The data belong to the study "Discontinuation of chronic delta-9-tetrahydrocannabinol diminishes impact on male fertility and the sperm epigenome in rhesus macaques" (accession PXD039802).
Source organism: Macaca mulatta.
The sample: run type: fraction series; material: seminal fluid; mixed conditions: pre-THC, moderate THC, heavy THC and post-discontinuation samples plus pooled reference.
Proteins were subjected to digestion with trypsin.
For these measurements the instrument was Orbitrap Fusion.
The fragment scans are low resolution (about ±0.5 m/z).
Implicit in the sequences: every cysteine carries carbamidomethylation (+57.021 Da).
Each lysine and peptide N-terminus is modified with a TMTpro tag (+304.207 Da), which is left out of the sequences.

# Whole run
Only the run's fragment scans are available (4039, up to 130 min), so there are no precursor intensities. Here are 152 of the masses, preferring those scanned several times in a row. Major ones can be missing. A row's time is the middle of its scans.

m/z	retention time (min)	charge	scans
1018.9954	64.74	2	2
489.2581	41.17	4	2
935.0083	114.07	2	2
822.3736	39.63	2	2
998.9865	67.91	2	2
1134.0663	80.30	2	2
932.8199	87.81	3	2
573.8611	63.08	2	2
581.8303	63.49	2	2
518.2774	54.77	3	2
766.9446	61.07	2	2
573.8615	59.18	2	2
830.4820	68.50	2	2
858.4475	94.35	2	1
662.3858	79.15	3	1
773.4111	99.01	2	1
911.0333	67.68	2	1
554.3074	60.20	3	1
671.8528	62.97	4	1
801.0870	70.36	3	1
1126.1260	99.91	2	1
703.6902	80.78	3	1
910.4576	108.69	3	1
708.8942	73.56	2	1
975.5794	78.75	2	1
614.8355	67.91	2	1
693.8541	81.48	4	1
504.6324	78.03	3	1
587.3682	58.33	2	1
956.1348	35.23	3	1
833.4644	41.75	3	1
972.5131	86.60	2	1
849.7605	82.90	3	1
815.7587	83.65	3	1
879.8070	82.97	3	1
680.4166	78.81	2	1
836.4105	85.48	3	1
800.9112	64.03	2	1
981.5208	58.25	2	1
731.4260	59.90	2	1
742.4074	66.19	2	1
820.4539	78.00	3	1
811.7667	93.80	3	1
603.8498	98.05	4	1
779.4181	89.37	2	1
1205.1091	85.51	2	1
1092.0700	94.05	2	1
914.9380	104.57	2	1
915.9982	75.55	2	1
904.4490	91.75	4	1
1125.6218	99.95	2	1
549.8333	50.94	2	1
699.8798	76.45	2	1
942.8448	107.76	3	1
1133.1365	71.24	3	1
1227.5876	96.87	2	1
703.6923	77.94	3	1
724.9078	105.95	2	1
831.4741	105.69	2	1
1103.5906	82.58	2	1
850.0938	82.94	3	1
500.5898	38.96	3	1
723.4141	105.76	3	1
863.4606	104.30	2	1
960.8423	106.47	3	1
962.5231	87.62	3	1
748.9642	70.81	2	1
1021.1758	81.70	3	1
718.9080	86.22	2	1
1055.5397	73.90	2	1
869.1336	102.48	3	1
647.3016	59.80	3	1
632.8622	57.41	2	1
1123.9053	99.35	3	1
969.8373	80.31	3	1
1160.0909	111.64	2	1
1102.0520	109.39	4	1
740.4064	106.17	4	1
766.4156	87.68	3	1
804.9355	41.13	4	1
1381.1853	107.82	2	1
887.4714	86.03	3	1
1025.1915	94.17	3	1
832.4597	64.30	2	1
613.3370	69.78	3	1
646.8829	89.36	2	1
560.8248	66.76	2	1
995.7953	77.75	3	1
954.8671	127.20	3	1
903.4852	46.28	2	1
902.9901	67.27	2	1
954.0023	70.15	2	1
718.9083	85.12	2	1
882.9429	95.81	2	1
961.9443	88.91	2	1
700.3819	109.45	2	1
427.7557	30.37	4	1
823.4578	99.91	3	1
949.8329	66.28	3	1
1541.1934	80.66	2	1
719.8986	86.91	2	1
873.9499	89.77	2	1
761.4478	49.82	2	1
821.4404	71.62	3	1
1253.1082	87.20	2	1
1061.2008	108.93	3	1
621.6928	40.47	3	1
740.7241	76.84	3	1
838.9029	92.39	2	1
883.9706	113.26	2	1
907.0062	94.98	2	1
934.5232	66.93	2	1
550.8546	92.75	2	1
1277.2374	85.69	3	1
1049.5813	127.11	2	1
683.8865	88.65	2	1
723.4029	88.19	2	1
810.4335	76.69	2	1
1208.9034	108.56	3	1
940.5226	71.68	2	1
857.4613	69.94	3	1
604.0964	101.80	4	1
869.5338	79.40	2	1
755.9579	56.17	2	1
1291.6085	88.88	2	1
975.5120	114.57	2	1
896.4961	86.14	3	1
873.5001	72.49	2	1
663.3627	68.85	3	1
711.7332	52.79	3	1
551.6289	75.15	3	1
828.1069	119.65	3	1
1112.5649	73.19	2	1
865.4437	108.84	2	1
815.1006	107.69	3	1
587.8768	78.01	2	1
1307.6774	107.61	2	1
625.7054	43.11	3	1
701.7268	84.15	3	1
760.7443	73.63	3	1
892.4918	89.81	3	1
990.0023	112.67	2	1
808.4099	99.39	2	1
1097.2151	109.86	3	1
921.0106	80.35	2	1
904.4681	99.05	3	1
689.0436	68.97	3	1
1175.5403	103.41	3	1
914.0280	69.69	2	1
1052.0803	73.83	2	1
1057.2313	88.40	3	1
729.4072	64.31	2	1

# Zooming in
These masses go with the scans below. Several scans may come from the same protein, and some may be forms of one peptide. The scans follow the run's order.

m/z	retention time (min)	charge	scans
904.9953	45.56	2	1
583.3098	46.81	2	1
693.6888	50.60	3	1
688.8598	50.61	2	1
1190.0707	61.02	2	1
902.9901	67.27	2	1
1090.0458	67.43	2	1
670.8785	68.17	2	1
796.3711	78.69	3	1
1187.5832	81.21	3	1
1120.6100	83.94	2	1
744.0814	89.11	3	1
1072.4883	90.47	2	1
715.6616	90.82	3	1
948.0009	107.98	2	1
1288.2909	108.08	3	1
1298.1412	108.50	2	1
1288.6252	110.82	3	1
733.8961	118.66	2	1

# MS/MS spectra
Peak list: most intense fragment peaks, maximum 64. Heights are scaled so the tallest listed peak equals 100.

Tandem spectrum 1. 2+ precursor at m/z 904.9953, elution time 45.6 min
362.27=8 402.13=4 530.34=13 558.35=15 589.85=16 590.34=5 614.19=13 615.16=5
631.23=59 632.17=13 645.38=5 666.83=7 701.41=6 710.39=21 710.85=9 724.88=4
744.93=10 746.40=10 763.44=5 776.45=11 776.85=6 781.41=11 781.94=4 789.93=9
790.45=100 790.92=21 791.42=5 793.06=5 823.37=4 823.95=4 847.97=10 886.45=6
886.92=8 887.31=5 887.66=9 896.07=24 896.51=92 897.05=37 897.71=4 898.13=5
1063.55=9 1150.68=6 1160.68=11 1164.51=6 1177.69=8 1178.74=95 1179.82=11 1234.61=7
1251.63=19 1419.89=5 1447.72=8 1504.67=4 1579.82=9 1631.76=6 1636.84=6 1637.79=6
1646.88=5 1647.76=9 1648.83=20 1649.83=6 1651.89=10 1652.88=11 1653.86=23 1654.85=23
Ions assigned: 362.27 [b(1)]; 530.34 [a(3)]; 558.35 [b(3)]; 589.85 [b(6)(2+)]; 614.19 [y(6)-17]; 615.16 [y(6)-17 iso1]; 631.23 [y(6)]; 632.17 [y(6) iso1]; 645.38 [b(4)]; 710.39 [b(9)(2+)]; 724.88 [y(11)(2+)]; 746.40 [b(5)]; 790.45 [b(10)(2+)]; 896.07 [parent-18(2+)]; 1063.55 [y(7)]; 1150.68 [a(6)]; 1160.68 [b(6)-18]; 1164.51 [y(8)]; 1178.74 [b(6)]; 1179.82 [b(6) iso1]; 1234.61 [y(9)-17]; 1251.63 [y(9)]; 1419.89 [b(9)]; 1447.72 [y(11)]; 1579.82 [b(10)]
Proposed peptide: GPVSTKPGSCPN
ID confidence: very strong, 99%
Next best: none in contention
From: WAP four-disulfide core domain protein 5 (PI3, A0A5F8AMF6)

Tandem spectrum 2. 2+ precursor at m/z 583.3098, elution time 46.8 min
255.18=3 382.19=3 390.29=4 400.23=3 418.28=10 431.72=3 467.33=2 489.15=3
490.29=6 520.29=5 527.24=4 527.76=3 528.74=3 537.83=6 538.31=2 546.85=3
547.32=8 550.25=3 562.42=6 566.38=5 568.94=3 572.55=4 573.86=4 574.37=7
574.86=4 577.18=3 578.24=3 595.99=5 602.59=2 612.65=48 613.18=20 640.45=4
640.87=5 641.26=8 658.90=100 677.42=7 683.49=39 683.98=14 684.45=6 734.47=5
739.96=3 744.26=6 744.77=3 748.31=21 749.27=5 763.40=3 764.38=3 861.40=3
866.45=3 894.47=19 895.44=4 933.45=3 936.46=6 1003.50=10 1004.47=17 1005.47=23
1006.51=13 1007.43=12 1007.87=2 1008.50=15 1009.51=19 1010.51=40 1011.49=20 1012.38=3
Ions assigned: 255.18 [y(2)-17]; 390.29 [a(1)]; 418.28 [b(1)]; 489.15 [y(4)]; 550.25 [a(2)]; 578.24 [b(2)]; 677.42 [b(3)]; 734.47 [b(4)]; 748.31 [y(6)]; 749.27 [y(6) iso1]; 894.47 [b(5)]; 895.44 [b(5) iso1]
Proposed peptide: ICVGCPR
ID confidence: strong, 95%
Next best: none in contention
From: Cystatin kininogen-type domain-containing protein (KNG1, G7MK69)

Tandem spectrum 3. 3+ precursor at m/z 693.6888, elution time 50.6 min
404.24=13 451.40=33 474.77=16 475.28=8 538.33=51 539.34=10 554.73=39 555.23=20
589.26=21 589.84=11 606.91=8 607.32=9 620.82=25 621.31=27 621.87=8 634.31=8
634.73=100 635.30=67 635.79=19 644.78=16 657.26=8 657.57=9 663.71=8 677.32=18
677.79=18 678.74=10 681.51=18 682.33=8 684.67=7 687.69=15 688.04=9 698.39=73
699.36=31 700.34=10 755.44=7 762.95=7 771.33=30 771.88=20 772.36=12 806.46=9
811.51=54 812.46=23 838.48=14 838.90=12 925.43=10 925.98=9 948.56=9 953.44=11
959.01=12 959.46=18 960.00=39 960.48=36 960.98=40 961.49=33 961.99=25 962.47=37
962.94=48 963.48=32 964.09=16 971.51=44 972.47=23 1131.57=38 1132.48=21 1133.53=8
Ions assigned: 404.24 [b(1)]; 451.40 [y(1)]; 474.77 [y(5)(2+)]; 538.33 [y(2)]; 539.34 [y(2) iso1]; 554.73 [y(6)(2+)]; 634.73 [b(8)(2+)]; 687.69 [parent-18(3+)]; 698.39 [y(3)]; 699.36 [y(3) iso1]; 755.44 [b(4)]; 771.33 [b(10)(2+)]; 811.51 [y(4)]; 812.46 [y(4) iso1]; 838.48 [y(11)(2+)]; 948.56 [y(5)]; 971.51 [b(6)]; 972.47 [b(6) iso1]; 1131.57 [b(7)]; 1132.48 [b(7) iso1]
Proposed peptide: VTYSSECHLCSK
ID confidence: very strong, 99%
Next best: none in contention
From: Serine peptidase inhibitor Kazal type 8 (putative) (SPINK8, A0A1D5QTU0)

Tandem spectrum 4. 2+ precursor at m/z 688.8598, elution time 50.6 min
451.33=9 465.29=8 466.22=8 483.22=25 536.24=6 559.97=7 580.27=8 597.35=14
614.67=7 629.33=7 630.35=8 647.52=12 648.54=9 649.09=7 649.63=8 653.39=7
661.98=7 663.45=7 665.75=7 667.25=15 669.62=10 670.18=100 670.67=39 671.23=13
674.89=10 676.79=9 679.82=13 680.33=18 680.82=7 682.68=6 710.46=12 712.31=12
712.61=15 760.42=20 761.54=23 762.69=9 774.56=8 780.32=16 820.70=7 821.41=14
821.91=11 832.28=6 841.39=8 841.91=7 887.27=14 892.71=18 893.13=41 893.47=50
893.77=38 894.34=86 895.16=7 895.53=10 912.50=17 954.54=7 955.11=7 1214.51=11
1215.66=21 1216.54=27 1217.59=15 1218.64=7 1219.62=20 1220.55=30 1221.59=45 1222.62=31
Ions assigned: 465.29 [b(1)]; 466.22 [y(4)-17]; 483.22 [y(4)]; 536.24 [b(2)]; 580.27 [y(5)-17]; 597.35 [y(5)]; 667.25 [b(3)]; 679.82 [parent-18(2+)]; 710.46 [y(6)]; 780.32 [b(4)]; 841.39 [y(7)]; 894.34 [b(5)]; 895.16 [b(5) iso1]; 912.50 [y(8)]
Proposed peptide: CAMLNPPNR
ID confidence: very strong, 99%
Next best: none in contention
From: WAP four-disulfide core domain protein 5 (PI3, A0A5F8AMF6)

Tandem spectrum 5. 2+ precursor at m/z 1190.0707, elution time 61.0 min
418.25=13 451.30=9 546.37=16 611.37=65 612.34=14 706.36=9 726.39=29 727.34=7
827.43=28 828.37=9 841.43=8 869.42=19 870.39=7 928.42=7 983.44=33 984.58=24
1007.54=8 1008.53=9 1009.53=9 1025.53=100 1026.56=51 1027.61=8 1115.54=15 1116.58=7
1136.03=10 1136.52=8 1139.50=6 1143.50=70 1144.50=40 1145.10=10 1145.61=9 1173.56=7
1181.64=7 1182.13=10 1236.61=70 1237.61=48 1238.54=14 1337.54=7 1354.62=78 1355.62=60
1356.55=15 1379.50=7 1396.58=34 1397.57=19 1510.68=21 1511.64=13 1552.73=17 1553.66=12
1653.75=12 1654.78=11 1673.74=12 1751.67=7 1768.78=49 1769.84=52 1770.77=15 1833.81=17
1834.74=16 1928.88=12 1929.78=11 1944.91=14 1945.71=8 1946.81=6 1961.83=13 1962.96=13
Ions assigned: 418.25 [b(1)]; 451.30 [y(1)]; 546.37 [b(2)]; 611.37 [y(2)]; 612.34 [y(2) iso1]; 706.36 [b(3)]; 726.39 [y(3)]; 727.34 [y(3) iso1]; 827.43 [y(4)]; 828.37 [y(4) iso1]; 841.43 [a(4)]; 869.42 [b(4)]; 870.39 [b(4) iso1]; 928.42 [y(5)]; 983.44 [b(5)]; 984.58 [b(5) iso1]; 1007.54 [y(6)-18]; 1008.53 [y(6)-17]; 1025.53 [y(6)]; 1026.56 [y(6) iso1]; 1115.54 [a(6)]; 1139.50 [y(7)]; 1143.50 [b(6)]; 1144.50 [b(6) iso1]; 1236.61 [y(8)]; 1237.61 [y(8) iso1]; 1337.54 [b(8)-17]; 1354.62 [b(8)]; 1355.62 [b(8) iso1]; 1379.50 [y(9)-17]; 1396.58 [y(9)]; 1397.57 [y(9) iso1]; 1510.68 [y(10)]; 1511.64 [y(10) iso1]; 1552.73 [b(10)]; 1553.66 [b(10) iso1]; 1653.75 [b(11)]; 1654.78 [b(11) iso1]; 1673.74 [y(11)]; 1751.67 [b(12)-17]; 1768.78 [b(12)]; 1769.84 [b(12) iso1]; 1833.81 [y(12)]; 1834.74 [y(12) iso1]; 1928.88 [b(13)]; 1929.78 [b(13) iso1]; 1944.91 [y(13)-17]; 1945.71 [y(13)-17 iso1]; 1961.83 [y(13)]; 1962.96 [y(13) iso1]
Proposed peptide: LQCYNCPNPTTDCK
ID confidence: very strong, 99%
Next best: none in contention
From: CD59 glycoprotein (C14H11orf91, A0A5F8AJX4)

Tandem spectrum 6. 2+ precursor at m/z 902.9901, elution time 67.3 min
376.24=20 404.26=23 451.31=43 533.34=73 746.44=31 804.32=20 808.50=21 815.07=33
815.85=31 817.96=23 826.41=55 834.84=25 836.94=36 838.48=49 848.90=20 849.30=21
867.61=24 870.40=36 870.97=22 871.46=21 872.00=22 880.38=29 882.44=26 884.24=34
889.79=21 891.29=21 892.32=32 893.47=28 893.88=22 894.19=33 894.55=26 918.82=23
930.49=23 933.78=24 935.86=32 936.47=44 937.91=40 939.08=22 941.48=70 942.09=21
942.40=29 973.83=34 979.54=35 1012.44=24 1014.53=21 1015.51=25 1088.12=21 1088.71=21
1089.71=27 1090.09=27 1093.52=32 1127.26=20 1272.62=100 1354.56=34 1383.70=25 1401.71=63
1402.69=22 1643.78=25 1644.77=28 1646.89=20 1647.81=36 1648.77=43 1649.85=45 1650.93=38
Ions assigned: 376.24 [a(1)]; 404.26 [b(1)]; 451.31 [y(1)]; 533.34 [b(2)]; 808.50 [y(4)-18]; 826.41 [y(4)]; 894.19 [parent-18(2+)]; 979.54 [b(6)]; 1012.44 [y(6)]; 1093.52 [b(7)]; 1272.62 [y(8)]; 1354.56 [b(9)]; 1383.70 [y(9)-18]; 1401.71 [y(9)]; 1402.69 [y(9) iso1]
Proposed peptide: VEPYGENFNK
ID confidence: very strong, 99%
Next best: none in contention
From: Apolipoprotein A-IV (APOA4, F7FQN6)

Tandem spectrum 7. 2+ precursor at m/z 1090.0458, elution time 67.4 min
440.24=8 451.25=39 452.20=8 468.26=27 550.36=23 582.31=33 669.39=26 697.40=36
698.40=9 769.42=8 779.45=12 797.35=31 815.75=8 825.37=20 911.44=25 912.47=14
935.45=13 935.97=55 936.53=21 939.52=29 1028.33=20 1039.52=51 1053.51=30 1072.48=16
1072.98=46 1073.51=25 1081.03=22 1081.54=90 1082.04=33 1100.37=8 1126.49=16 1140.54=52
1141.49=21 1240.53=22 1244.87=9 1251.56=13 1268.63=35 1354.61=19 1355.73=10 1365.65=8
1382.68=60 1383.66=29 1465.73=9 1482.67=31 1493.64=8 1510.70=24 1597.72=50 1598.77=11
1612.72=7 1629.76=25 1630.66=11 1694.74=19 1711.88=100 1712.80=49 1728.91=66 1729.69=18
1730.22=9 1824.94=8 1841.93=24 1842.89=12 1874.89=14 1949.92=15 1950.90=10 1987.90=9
Ions assigned: 440.24 [a(1)]; 451.25 [y(3)]; 452.20 [y(3) iso1]; 468.26 [b(1)]; 550.36 [y(4)]; 582.31 [b(2)]; 669.39 [b(3)]; 697.40 [y(5)]; 698.40 [y(5) iso1]; 769.42 [a(4)]; 779.45 [b(4)-18]; 797.35 [b(4)]; 825.37 [y(6)]; 911.44 [b(5)]; 912.47 [b(5) iso1]; 939.52 [y(7)]; 1039.52 [b(6)]; 1053.51 [y(8)]; 1081.03 [parent-18(2+)]; 1126.49 [b(7)]; 1140.54 [y(9)]; 1141.49 [y(9) iso1]; 1240.53 [b(8)]; 1251.56 [y(10)-17]; 1268.63 [y(10)]; 1354.61 [b(9)]; 1355.73 [b(9) iso1]; 1365.65 [y(11)-17]; 1382.68 [y(11)]; 1383.66 [y(11) iso1]; 1465.73 [b(10)-17]; 1482.67 [b(10)]; 1493.64 [y(12)-17]; 1510.70 [y(12)]; 1597.72 [y(13)]; 1598.77 [y(13) iso1]; 1612.72 [b(11)-17]; 1629.76 [b(11)]; 1630.66 [b(11) iso1]; 1694.74 [y(14)-17]; 1711.88 [y(14)]; 1712.80 [y(14) iso1]; 1728.91 [b(12)]; 1824.94 [b(13)-17]; 1841.93 [b(13)]; 1842.89 [b(13) iso1]; 1987.90 [b(14)-17]
Proposed peptide: YNSQNQSNNQFVLYR
ID confidence: very strong, 99%
Next best: none in contention
From: Cystatin kininogen-type domain-containing protein (KNG1, G7MK69)

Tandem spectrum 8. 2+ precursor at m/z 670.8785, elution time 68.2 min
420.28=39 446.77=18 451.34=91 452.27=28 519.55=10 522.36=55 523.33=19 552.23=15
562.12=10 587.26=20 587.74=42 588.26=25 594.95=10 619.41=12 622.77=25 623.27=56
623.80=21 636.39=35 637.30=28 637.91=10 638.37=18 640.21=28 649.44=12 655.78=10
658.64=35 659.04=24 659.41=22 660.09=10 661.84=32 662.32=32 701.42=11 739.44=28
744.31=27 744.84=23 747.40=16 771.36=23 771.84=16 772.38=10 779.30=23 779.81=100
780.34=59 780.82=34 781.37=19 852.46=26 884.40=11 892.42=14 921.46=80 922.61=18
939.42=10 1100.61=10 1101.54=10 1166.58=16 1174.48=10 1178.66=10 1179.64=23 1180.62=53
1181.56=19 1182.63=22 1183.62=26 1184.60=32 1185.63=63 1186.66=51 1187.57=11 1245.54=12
Ions assigned: 420.28 [b(1)]; 640.21 [b(3)]; 661.84 [parent-18(2+)]; 701.42 [y(6)]; 739.44 [b(4)]; 852.46 [b(5)]; 921.46 [y(8)]; 922.61 [y(8) iso1]; 939.42 [b(6)]; 1166.58 [b(8)]
Proposed peptide: DGYVLSLNR
ID confidence: very strong, 98%
Next best: none in contention
From: Fetuin B (FETUB, F6ZZW1)

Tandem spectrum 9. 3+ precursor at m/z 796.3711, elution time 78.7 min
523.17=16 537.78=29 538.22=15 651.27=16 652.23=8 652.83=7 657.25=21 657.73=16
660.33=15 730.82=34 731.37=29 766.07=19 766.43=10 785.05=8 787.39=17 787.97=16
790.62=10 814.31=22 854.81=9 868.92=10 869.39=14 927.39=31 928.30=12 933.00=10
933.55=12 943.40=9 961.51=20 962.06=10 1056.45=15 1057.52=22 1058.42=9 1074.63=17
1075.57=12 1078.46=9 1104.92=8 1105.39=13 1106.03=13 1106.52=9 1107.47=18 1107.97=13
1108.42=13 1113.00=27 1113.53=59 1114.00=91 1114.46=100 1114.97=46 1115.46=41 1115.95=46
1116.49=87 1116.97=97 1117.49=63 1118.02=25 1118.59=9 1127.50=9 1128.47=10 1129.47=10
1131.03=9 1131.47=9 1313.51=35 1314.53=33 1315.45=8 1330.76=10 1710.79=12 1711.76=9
Ions assigned: 523.17 [y(4)]; 537.78 [b(6)(2+)]; 651.27 [y(5)]; 652.23 [y(5) iso1]; 657.25 [y(10)(2+) or b(8)-18(2+)]; 730.82 [b(9)(2+)]; 787.39 [b(10)(2+)]; 790.62 [parent-18(3+)]; 814.31 [y(6)]; 869.39 [b(11)(2+)]; 927.39 [y(7)]; 928.30 [y(7) iso1]; 933.00 [b(12)(2+)]; 943.40 [b(5)-17]; 961.51 [b(13)(2+)]; 1056.45 [y(8)]; 1057.52 [b(6)-17]; 1058.42 [b(6)-17 iso1]; 1074.63 [b(6)]; 1075.57 [b(6) iso1]; 1107.47 [b(15)(2+)]; 1313.51 [y(10)]; 1314.53 [y(10) iso1]; 1710.79 [y(13)]; 1711.76 [y(13) iso1]
Proposed peptide: SREPWNPCELYQGMCR
ID confidence: very strong, 99%
Next best: none in contention
From: Beta-defensin (DEFB116, F7CK84)

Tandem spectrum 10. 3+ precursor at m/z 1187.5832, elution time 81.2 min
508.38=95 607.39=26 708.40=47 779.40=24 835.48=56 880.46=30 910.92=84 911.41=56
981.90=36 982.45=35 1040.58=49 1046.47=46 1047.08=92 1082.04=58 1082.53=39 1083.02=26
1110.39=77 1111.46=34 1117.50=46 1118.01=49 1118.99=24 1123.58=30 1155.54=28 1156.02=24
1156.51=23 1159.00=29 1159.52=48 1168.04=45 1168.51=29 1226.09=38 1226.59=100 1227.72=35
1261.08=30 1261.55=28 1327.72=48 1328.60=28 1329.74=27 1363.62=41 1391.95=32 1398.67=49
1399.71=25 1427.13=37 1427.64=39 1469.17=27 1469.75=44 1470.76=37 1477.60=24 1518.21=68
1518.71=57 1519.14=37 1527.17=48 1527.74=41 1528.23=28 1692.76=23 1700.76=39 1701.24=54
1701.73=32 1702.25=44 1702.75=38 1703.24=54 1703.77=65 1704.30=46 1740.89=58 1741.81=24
Ions assigned: 508.38 [y(2)]; 607.39 [y(3)]; 708.40 [y(4)]; 779.40 [y(5)]; 835.48 [b(4) or y(14)(2+)]; 880.46 [y(6)]; 910.92 [b(9)(2+)]; 981.90 [b(11)(2+)]; 1040.58 [y(7)]; 1046.47 [b(12)(2+)]; 1082.04 [b(13)(2+)]; 1110.39 [b(6)]; 1111.46 [b(6) iso1]; 1118.01 [b(14)(2+)]; 1159.00 [b(15)-18(2+)]; 1168.04 [b(15)(2+)]; 1226.09 [y(18)(2+)]; 1226.59 [y(9)]; 1227.72 [y(9) iso1]; 1261.08 [b(17)(2+)]; 1327.72 [y(10)]; 1328.60 [y(10) iso1]; 1363.62 [y(20)(2+)]; 1391.95 [b(19)(2+)]; 1398.67 [y(11)]; 1399.71 [y(11) iso1]; 1427.64 [b(20)(2+)]; 1469.75 [y(12)]; 1470.76 [y(12) iso1]; 1477.60 [b(21)(2+)]; 1527.17 [b(22)(2+)]; 1740.89 [y(15)]; 1741.81 [y(15) iso1]
Proposed peptide: TWQDCDYKDAAEAATGECTATVGK
ID confidence: very strong, 99%
Next best: none in contention
From: Cystatin kininogen-type domain-containing protein (KNG1, G7MK69)

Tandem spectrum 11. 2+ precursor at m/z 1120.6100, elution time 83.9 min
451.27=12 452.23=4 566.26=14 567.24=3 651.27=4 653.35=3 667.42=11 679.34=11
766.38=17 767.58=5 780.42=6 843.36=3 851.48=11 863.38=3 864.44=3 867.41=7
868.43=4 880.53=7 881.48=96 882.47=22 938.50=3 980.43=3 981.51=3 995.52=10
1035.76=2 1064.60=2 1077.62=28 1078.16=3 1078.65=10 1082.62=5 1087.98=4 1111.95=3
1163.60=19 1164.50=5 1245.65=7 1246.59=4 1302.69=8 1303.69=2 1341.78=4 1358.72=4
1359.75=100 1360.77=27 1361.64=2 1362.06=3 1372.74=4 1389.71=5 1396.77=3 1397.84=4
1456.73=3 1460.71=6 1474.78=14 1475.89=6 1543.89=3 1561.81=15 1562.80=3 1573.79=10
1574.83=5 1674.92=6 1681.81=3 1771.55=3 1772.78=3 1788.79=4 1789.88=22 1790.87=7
Ions assigned: 451.27 [y(1)]; 452.23 [b(1)]; 566.26 [y(2) or b(2)]; 667.42 [y(3)]; 679.34 [b(3)]; 766.38 [b(4)]; 767.58 [b(4) iso1]; 780.42 [y(4)]; 851.48 [y(5)]; 863.38 [b(5)-17]; 880.53 [b(5)]; 980.43 [y(6)]; 1077.62 [y(7)]; 1245.65 [y(9)]; 1246.59 [y(9) iso1]; 1302.69 [y(10)]; 1303.69 [y(10) iso1]; 1341.78 [y(11)-18]; 1359.75 [y(11)]; 1360.77 [y(11) iso1]; 1456.73 [y(12)-17]; 1788.79 [b(15)]
Proposed peptide: FNISNGGPAPEAITDK selected as M+1
ID confidence: strong, 90%
Next best: none in contention
From: EF-hand calcium-binding domain-containing protein 7 (PGM1, A0A5F7ZI92)

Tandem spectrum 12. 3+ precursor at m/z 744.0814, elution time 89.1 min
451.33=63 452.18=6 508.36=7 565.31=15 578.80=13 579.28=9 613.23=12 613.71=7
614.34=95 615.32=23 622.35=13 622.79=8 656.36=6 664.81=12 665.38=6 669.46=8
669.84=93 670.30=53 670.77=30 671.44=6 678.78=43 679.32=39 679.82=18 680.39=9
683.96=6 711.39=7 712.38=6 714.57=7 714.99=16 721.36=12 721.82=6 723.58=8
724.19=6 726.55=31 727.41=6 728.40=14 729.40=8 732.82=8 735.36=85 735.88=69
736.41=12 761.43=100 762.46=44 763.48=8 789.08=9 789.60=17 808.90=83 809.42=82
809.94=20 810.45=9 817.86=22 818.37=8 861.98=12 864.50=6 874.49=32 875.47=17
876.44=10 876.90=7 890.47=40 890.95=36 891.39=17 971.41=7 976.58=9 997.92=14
Ions assigned: 451.33 [y(1)]; 452.18 [y(1) iso1]; 578.80 [b(7)(2+)]; 613.23 [b(8)-18(2+)]; 614.34 [y(2)]; 615.32 [y(2) iso1]; 622.35 [b(8)(2+)]; 670.30 [b(3)]; 678.78 [b(9)(2+)]; 726.55 [b(10)-18(2+)]; 735.36 [b(10)(2+)]; 761.43 [y(3)]; 762.46 [y(3) iso1]; 808.90 [b(11)(2+)]; 874.49 [y(4)]; 875.47 [y(4) iso1]; 890.47 [b(12)(2+)]
Proposed peptide: EVHEIDESLIFYK
ID confidence: very strong, 99%
Next best: none in contention
From: Mesothelin (MSLN, A0A5F7ZAB2)

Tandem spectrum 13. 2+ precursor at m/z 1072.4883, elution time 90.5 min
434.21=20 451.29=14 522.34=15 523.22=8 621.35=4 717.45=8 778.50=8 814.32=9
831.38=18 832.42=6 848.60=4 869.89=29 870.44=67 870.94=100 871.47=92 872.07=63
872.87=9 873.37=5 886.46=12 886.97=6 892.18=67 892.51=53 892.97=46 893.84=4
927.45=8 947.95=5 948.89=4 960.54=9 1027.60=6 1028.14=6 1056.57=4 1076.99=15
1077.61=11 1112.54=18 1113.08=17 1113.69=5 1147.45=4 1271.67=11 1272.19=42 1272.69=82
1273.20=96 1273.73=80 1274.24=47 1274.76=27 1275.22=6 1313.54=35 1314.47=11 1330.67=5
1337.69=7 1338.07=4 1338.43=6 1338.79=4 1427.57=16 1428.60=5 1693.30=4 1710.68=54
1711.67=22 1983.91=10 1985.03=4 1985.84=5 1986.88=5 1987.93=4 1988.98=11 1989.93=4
Against scan 9, this peptide measures about 243.13 Da lighter. Recurring here: scan 9's y(4), y(6), y(7), y(8), y(10) and y(13). Shifted by that mass: scan 9's b(6) to 831.38 (b(4) here).
Ions assigned: 434.21 [b(1)]; 523.22 [y(4)]; 717.45 [b(3)]; 814.32 [y(6)]; 831.38 [b(4)]; 832.42 [b(4) iso1]; 927.45 [y(7)]; 1056.57 [y(8)]; 1313.54 [y(10)]; 1314.47 [y(10) iso1]; 1330.67 [b(8)]; 1427.57 [y(11)]; 1428.60 [y(11) iso1]; 1710.68 [y(13)]; 1711.67 [y(13) iso1]
Proposed peptide: EPWNPCELYQGMCR
ID confidence: strong, 90%
Next best: none in contention
From: Beta-defensin (DEFB116, F7CK84)

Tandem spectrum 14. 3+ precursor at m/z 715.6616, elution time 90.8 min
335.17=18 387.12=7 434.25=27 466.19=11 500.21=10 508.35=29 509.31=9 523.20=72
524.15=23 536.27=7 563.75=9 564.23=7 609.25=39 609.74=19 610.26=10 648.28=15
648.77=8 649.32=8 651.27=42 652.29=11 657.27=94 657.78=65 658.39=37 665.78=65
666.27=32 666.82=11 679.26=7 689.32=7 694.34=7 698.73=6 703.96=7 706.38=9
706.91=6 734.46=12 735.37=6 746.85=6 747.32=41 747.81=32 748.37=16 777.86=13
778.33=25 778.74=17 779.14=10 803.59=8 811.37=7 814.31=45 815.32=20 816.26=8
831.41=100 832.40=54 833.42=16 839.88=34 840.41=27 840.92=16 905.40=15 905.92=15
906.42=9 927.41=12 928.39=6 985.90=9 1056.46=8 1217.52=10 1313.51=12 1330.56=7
Ions assigned: 335.17 [y(2)]; 434.25 [b(1)]; 466.19 [y(3)]; 523.20 [y(4)]; 524.15 [y(4) iso1]; 609.74 [b(7)(2+)]; 648.28 [y(10)-18(2+)]; 651.27 [y(5)]; 652.29 [y(5) iso1]; 657.27 [y(10)(2+)]; 665.78 [b(8)(2+)]; 689.32 [a(3)]; 747.32 [b(9)(2+)]; 811.37 [b(10)(2+)]; 814.31 [y(6)]; 815.32 [y(6) iso1]; 831.41 [b(4)]; 832.40 [b(4) iso1]; 839.88 [b(11)(2+)]; 905.40 [b(12)(2+)]; 927.41 [y(7)]; 985.90 [b(13)(2+)]; 1056.46 [y(8)]; 1217.52 [b(7)]; 1313.51 [y(10)]; 1330.56 [b(8)]
Proposed peptide: EPWNPCELYQGMCR selected as M+1
ID confidence: very strong, 99%
Next best: none in contention
From: Beta-defensin (DEFB116, F7CK84)

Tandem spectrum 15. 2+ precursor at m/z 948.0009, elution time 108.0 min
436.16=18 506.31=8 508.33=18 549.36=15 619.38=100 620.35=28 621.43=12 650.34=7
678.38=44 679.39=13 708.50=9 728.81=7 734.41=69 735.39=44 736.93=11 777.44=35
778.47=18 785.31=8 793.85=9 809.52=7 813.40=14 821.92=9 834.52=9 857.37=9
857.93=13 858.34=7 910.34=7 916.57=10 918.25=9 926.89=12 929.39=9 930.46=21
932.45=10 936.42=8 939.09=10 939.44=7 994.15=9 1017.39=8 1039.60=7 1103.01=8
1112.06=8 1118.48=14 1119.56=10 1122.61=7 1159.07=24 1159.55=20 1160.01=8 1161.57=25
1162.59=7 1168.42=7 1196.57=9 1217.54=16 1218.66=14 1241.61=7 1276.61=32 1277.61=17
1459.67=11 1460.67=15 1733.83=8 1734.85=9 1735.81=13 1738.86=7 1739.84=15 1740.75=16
Ions assigned: 436.16 [b(1)]; 506.31 [y(4)]; 549.36 [b(2)]; 619.38 [y(5)]; 620.35 [y(5) iso1]; 650.34 [a(3)]; 678.38 [b(3)]; 679.39 [b(3) iso1]; 734.41 [y(6)]; 777.44 [b(4)]; 778.47 [b(4) iso1]; 834.52 [b(5)]; 929.39 [y(8)-17]; 932.45 [b(6)-17]; 939.09 [parent-18(2+)]; 1118.48 [y(10)]; 1119.56 [y(10) iso1]; 1161.57 [b(8)]; 1162.59 [b(8) iso1]; 1217.54 [y(11)]; 1218.66 [y(11) iso1]; 1276.61 [b(9)]; 1277.61 [b(9) iso1]; 1459.67 [y(13)]; 1460.67 [b(11)]
Proposed peptide: MLEVGDPDDLAFLR
ID confidence: very strong, 99%
Next best: none in contention
From: Mannosyl-oligosaccharide glucosidase (MOGS, I0FIG4)

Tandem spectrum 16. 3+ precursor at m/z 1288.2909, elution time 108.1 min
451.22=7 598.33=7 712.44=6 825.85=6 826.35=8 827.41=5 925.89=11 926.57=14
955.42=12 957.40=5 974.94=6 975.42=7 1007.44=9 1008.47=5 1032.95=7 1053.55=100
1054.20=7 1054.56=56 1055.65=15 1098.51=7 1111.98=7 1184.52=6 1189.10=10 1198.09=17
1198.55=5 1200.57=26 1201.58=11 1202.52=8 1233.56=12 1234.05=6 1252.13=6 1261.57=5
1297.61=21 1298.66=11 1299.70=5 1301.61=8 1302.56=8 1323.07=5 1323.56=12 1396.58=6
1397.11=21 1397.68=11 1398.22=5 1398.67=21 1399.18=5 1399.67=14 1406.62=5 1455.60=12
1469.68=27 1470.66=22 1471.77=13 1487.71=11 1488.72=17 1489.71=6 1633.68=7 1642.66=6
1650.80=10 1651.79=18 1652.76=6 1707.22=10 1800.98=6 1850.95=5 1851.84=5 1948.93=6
Ions assigned: 451.22 [y(1)]; 598.33 [y(2)]; 712.44 [y(3)]; 826.35 [y(11)(2+)]; 827.41 [b(4)]; 925.89 [y(13)(2+)]; 955.42 [b(5)]; 957.40 [b(17)(2+)]; 975.42 [y(14)(2+)]; 1007.44 [b(18)(2+)]; 1032.95 [y(16)(2+)]; 1053.55 [y(6)]; 1111.98 [y(18)(2+)]; 1184.52 [b(8)]; 1200.57 [y(7)]; 1201.58 [y(7) iso1]; 1233.56 [y(21)(2+)]; 1297.61 [b(9)]; 1298.66 [b(9) iso1]; 1301.61 [y(8)]; 1302.56 [y(8) iso1]; 1323.07 [b(24)-18(2+)]; 1396.58 [b(25)-18(2+)]; 1397.68 [y(24)(2+)]; 1398.67 [b(10)]; 1469.68 [b(11)]; 1487.71 [y(10)]; 1650.80 [y(11)]; 1707.22 [b(30)(2+)]; 1850.95 [y(13)]; 1851.84 [y(13) iso1]
Proposed peptide: DFM(ox)IQGGDITAGDGTGGVSIYGETFPDENFK
ID confidence: very strong, 99%
Next best: none in contention
From: Peptidyl-prolyl cis-trans isomerase (PPIC, F7BC33)

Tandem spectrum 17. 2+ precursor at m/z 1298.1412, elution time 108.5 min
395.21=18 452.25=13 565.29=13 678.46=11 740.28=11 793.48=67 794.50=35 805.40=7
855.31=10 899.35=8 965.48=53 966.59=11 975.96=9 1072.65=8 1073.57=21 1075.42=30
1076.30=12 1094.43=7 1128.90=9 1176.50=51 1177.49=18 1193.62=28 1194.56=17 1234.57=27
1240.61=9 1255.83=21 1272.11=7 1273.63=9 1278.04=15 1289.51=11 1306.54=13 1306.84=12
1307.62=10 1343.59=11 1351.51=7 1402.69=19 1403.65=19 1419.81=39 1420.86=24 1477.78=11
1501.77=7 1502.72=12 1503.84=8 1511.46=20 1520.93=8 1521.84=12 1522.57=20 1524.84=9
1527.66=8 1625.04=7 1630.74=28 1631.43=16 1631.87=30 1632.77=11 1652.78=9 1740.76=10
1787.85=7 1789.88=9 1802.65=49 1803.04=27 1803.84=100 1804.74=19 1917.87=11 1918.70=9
Ions assigned: 395.21 [y(3)]; 452.25 [b(1)]; 565.29 [b(2)]; 678.46 [b(3)]; 793.48 [b(4)]; 794.50 [b(4) iso1]; 855.31 [y(7)]; 965.48 [b(6)]; 966.59 [b(6) iso1]; 1072.65 [y(19)(2+)]; 1075.42 [y(9)]; 1076.30 [y(9) iso1]; 1094.43 [b(7)]; 1176.50 [y(10)]; 1177.49 [y(10) iso1]; 1193.62 [b(8)]; 1194.56 [b(8) iso1]; 1289.51 [y(11)]; 1306.84 [b(9)]; 1402.69 [y(12)]; 1403.65 [y(12) iso1]; 1419.81 [b(10)]; 1420.86 [b(10) iso1]; 1501.77 [y(13)]; 1520.93 [b(11)]; 1630.74 [y(14)]; 1802.65 [y(16)]; 1917.87 [y(17)]; 1918.70 [y(17) iso1]
Proposed peptide: FLLDGDEVIITGYCQGDGYR
ID confidence: very strong, 99%
Next best: none in contention
From: Fumarylacetoacetase (FAH, A0A5F7ZA43)

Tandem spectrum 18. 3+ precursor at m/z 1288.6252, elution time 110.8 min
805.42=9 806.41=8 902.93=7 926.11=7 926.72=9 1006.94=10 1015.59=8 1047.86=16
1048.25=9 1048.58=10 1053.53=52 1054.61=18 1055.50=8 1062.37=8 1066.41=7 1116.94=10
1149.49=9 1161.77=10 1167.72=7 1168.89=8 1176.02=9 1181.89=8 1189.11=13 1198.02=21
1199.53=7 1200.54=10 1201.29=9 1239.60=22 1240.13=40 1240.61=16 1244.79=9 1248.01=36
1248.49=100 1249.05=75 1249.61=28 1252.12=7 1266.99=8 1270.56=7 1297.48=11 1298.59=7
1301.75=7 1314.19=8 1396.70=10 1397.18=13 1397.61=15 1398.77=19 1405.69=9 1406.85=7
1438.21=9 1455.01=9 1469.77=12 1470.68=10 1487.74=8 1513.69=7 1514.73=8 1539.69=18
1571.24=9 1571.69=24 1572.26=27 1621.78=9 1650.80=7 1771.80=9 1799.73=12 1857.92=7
Ions assigned: 926.11 [y(13)(2+)]; 1006.94 [b(18)(2+)]; 1053.53 [y(6)]; 1054.61 [y(6) iso1]; 1168.89 [y(19)(2+)]; 1198.02 [y(20)(2+)]; 1200.54 [y(7)]; 1297.48 [b(9)]; 1298.59 [b(9) iso1]; 1301.75 [y(8)]; 1396.70 [b(25)-18(2+)]; 1397.61 [y(24)(2+)]; 1398.77 [b(10)]; 1405.69 [b(25)(2+)]; 1455.01 [y(26)(2+)]; 1469.77 [b(11)]; 1470.68 [b(11) iso1]; 1487.74 [y(10)]; 1650.80 [y(11)]; 1799.73 [b(15)]
Proposed peptide: DFM(ox)IQGGDITAGDGTGGVSIYGETFPDENFK selected as M+1
ID confidence: strong, 90%
Next best: none in contention
From: Peptidyl-prolyl cis-trans isomerase (PPIC, F7BC33)

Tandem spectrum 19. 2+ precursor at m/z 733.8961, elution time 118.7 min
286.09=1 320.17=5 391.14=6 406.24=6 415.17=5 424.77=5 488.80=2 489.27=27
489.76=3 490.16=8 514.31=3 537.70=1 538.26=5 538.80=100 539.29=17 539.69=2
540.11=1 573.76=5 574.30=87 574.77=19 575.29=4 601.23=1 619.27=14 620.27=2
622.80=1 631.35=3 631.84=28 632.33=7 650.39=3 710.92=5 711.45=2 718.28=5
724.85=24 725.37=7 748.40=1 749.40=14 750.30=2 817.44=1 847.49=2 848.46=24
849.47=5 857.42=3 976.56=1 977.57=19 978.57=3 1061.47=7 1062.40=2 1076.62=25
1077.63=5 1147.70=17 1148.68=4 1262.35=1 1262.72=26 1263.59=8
Ions assigned: 320.17 [y(2)]; 391.14 [y(3)]; 406.24 [b(1)]; 601.23 [y(5)-18]; 619.27 [y(5)]; 620.27 [y(5) iso1]; 632.33 [b(3)-18]; 650.39 [b(3)]; 718.28 [y(6)]; 724.85 [parent-18(2+)]; 749.40 [b(4)]; 750.30 [b(4) iso1]; 848.46 [b(5)]; 849.47 [b(5) iso1]; 977.57 [b(6)]; 978.57 [b(6) iso1]; 1061.47 [y(9)]; 1062.40 [y(9) iso1]; 1076.62 [b(7)]; 1077.63 [b(7) iso1]; 1147.70 [b(8)]; 1148.68 [b(8) iso1]; 1262.72 [b(9)]; 1263.59 [b(9) iso1]
Proposed peptide: TPFVVEVADW
ID confidence: very strong, 99%
Next best: none in contention
From: Peptidyl-prolyl cis-trans isomerase (PPIC, F7BC33)

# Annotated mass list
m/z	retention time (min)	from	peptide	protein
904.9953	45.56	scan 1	GPVSTKPGSCPN	PI3
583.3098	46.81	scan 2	ICVGCPR	KNG1
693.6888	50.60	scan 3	VTYSSECHLCSK	SPINK8
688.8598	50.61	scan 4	CAMLNPPNR	PI3
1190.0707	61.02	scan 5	LQCYNCPNPTTDCK	C14H11orf91
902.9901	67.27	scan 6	VEPYGENFNK	APOA4
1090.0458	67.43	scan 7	YNSQNQSNNQFVLYR	KNG1
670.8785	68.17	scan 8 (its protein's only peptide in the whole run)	DGYVLSLNR	FETUB (rests on one peptide)
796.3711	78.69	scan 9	SREPWNPCELYQGMCR	DEFB116
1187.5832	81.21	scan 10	TWQDCDYKDAAEAATGECTATVGK	KNG1
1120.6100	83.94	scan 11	FNISNGGPAPEAITDK selected as M+1	PGM1
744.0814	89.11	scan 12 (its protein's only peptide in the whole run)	EVHEIDESLIFYK	MSLN (rests on one peptide)
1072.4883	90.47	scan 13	EPWNPCELYQGMCR	DEFB116
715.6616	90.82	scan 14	EPWNPCELYQGMCR selected as M+1	DEFB116
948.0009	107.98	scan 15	MLEVGDPDDLAFLR	MOGS
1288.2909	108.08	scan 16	DFM(ox)IQGGDITAGDGTGGVSIYGETFPDENFK	PPIC
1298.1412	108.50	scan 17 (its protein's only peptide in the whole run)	FLLDGDEVIITGYCQGDGYR	FAH (rests on one peptide)
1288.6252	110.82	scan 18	DFM(ox)IQGGDITAGDGTGGVSIYGETFPDENFK selected as M+1	PPIC
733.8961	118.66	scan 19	TPFVVEVADW	PPIC

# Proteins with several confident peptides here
- Scans 1 and 4: 2 peptides of WAP four-disulfide core domain protein 5 (PI3, A0A5F8AMF6). These scans cover residues 67-78 and 83-91 of its 117 residues.
- Scans 2, 7 and 10: 3 peptides of Cystatin kininogen-type domain-containing protein (KNG1, G7MK69). These scans cover residues 44-58, 90-113 and 263-269 of its 644 residues.
- Scans 9, 13 and 14: 2 peptides of Beta-defensin (DEFB116, F7CK84). These scans cover residues 33-48 of its 102 residues.
- Scans 16, 18 and 19: 2 peptides of Peptidyl-prolyl cis-trans isomerase (PPIC, F7BC33). These scans cover residues 93-123 and 203-212 of its 212 residues.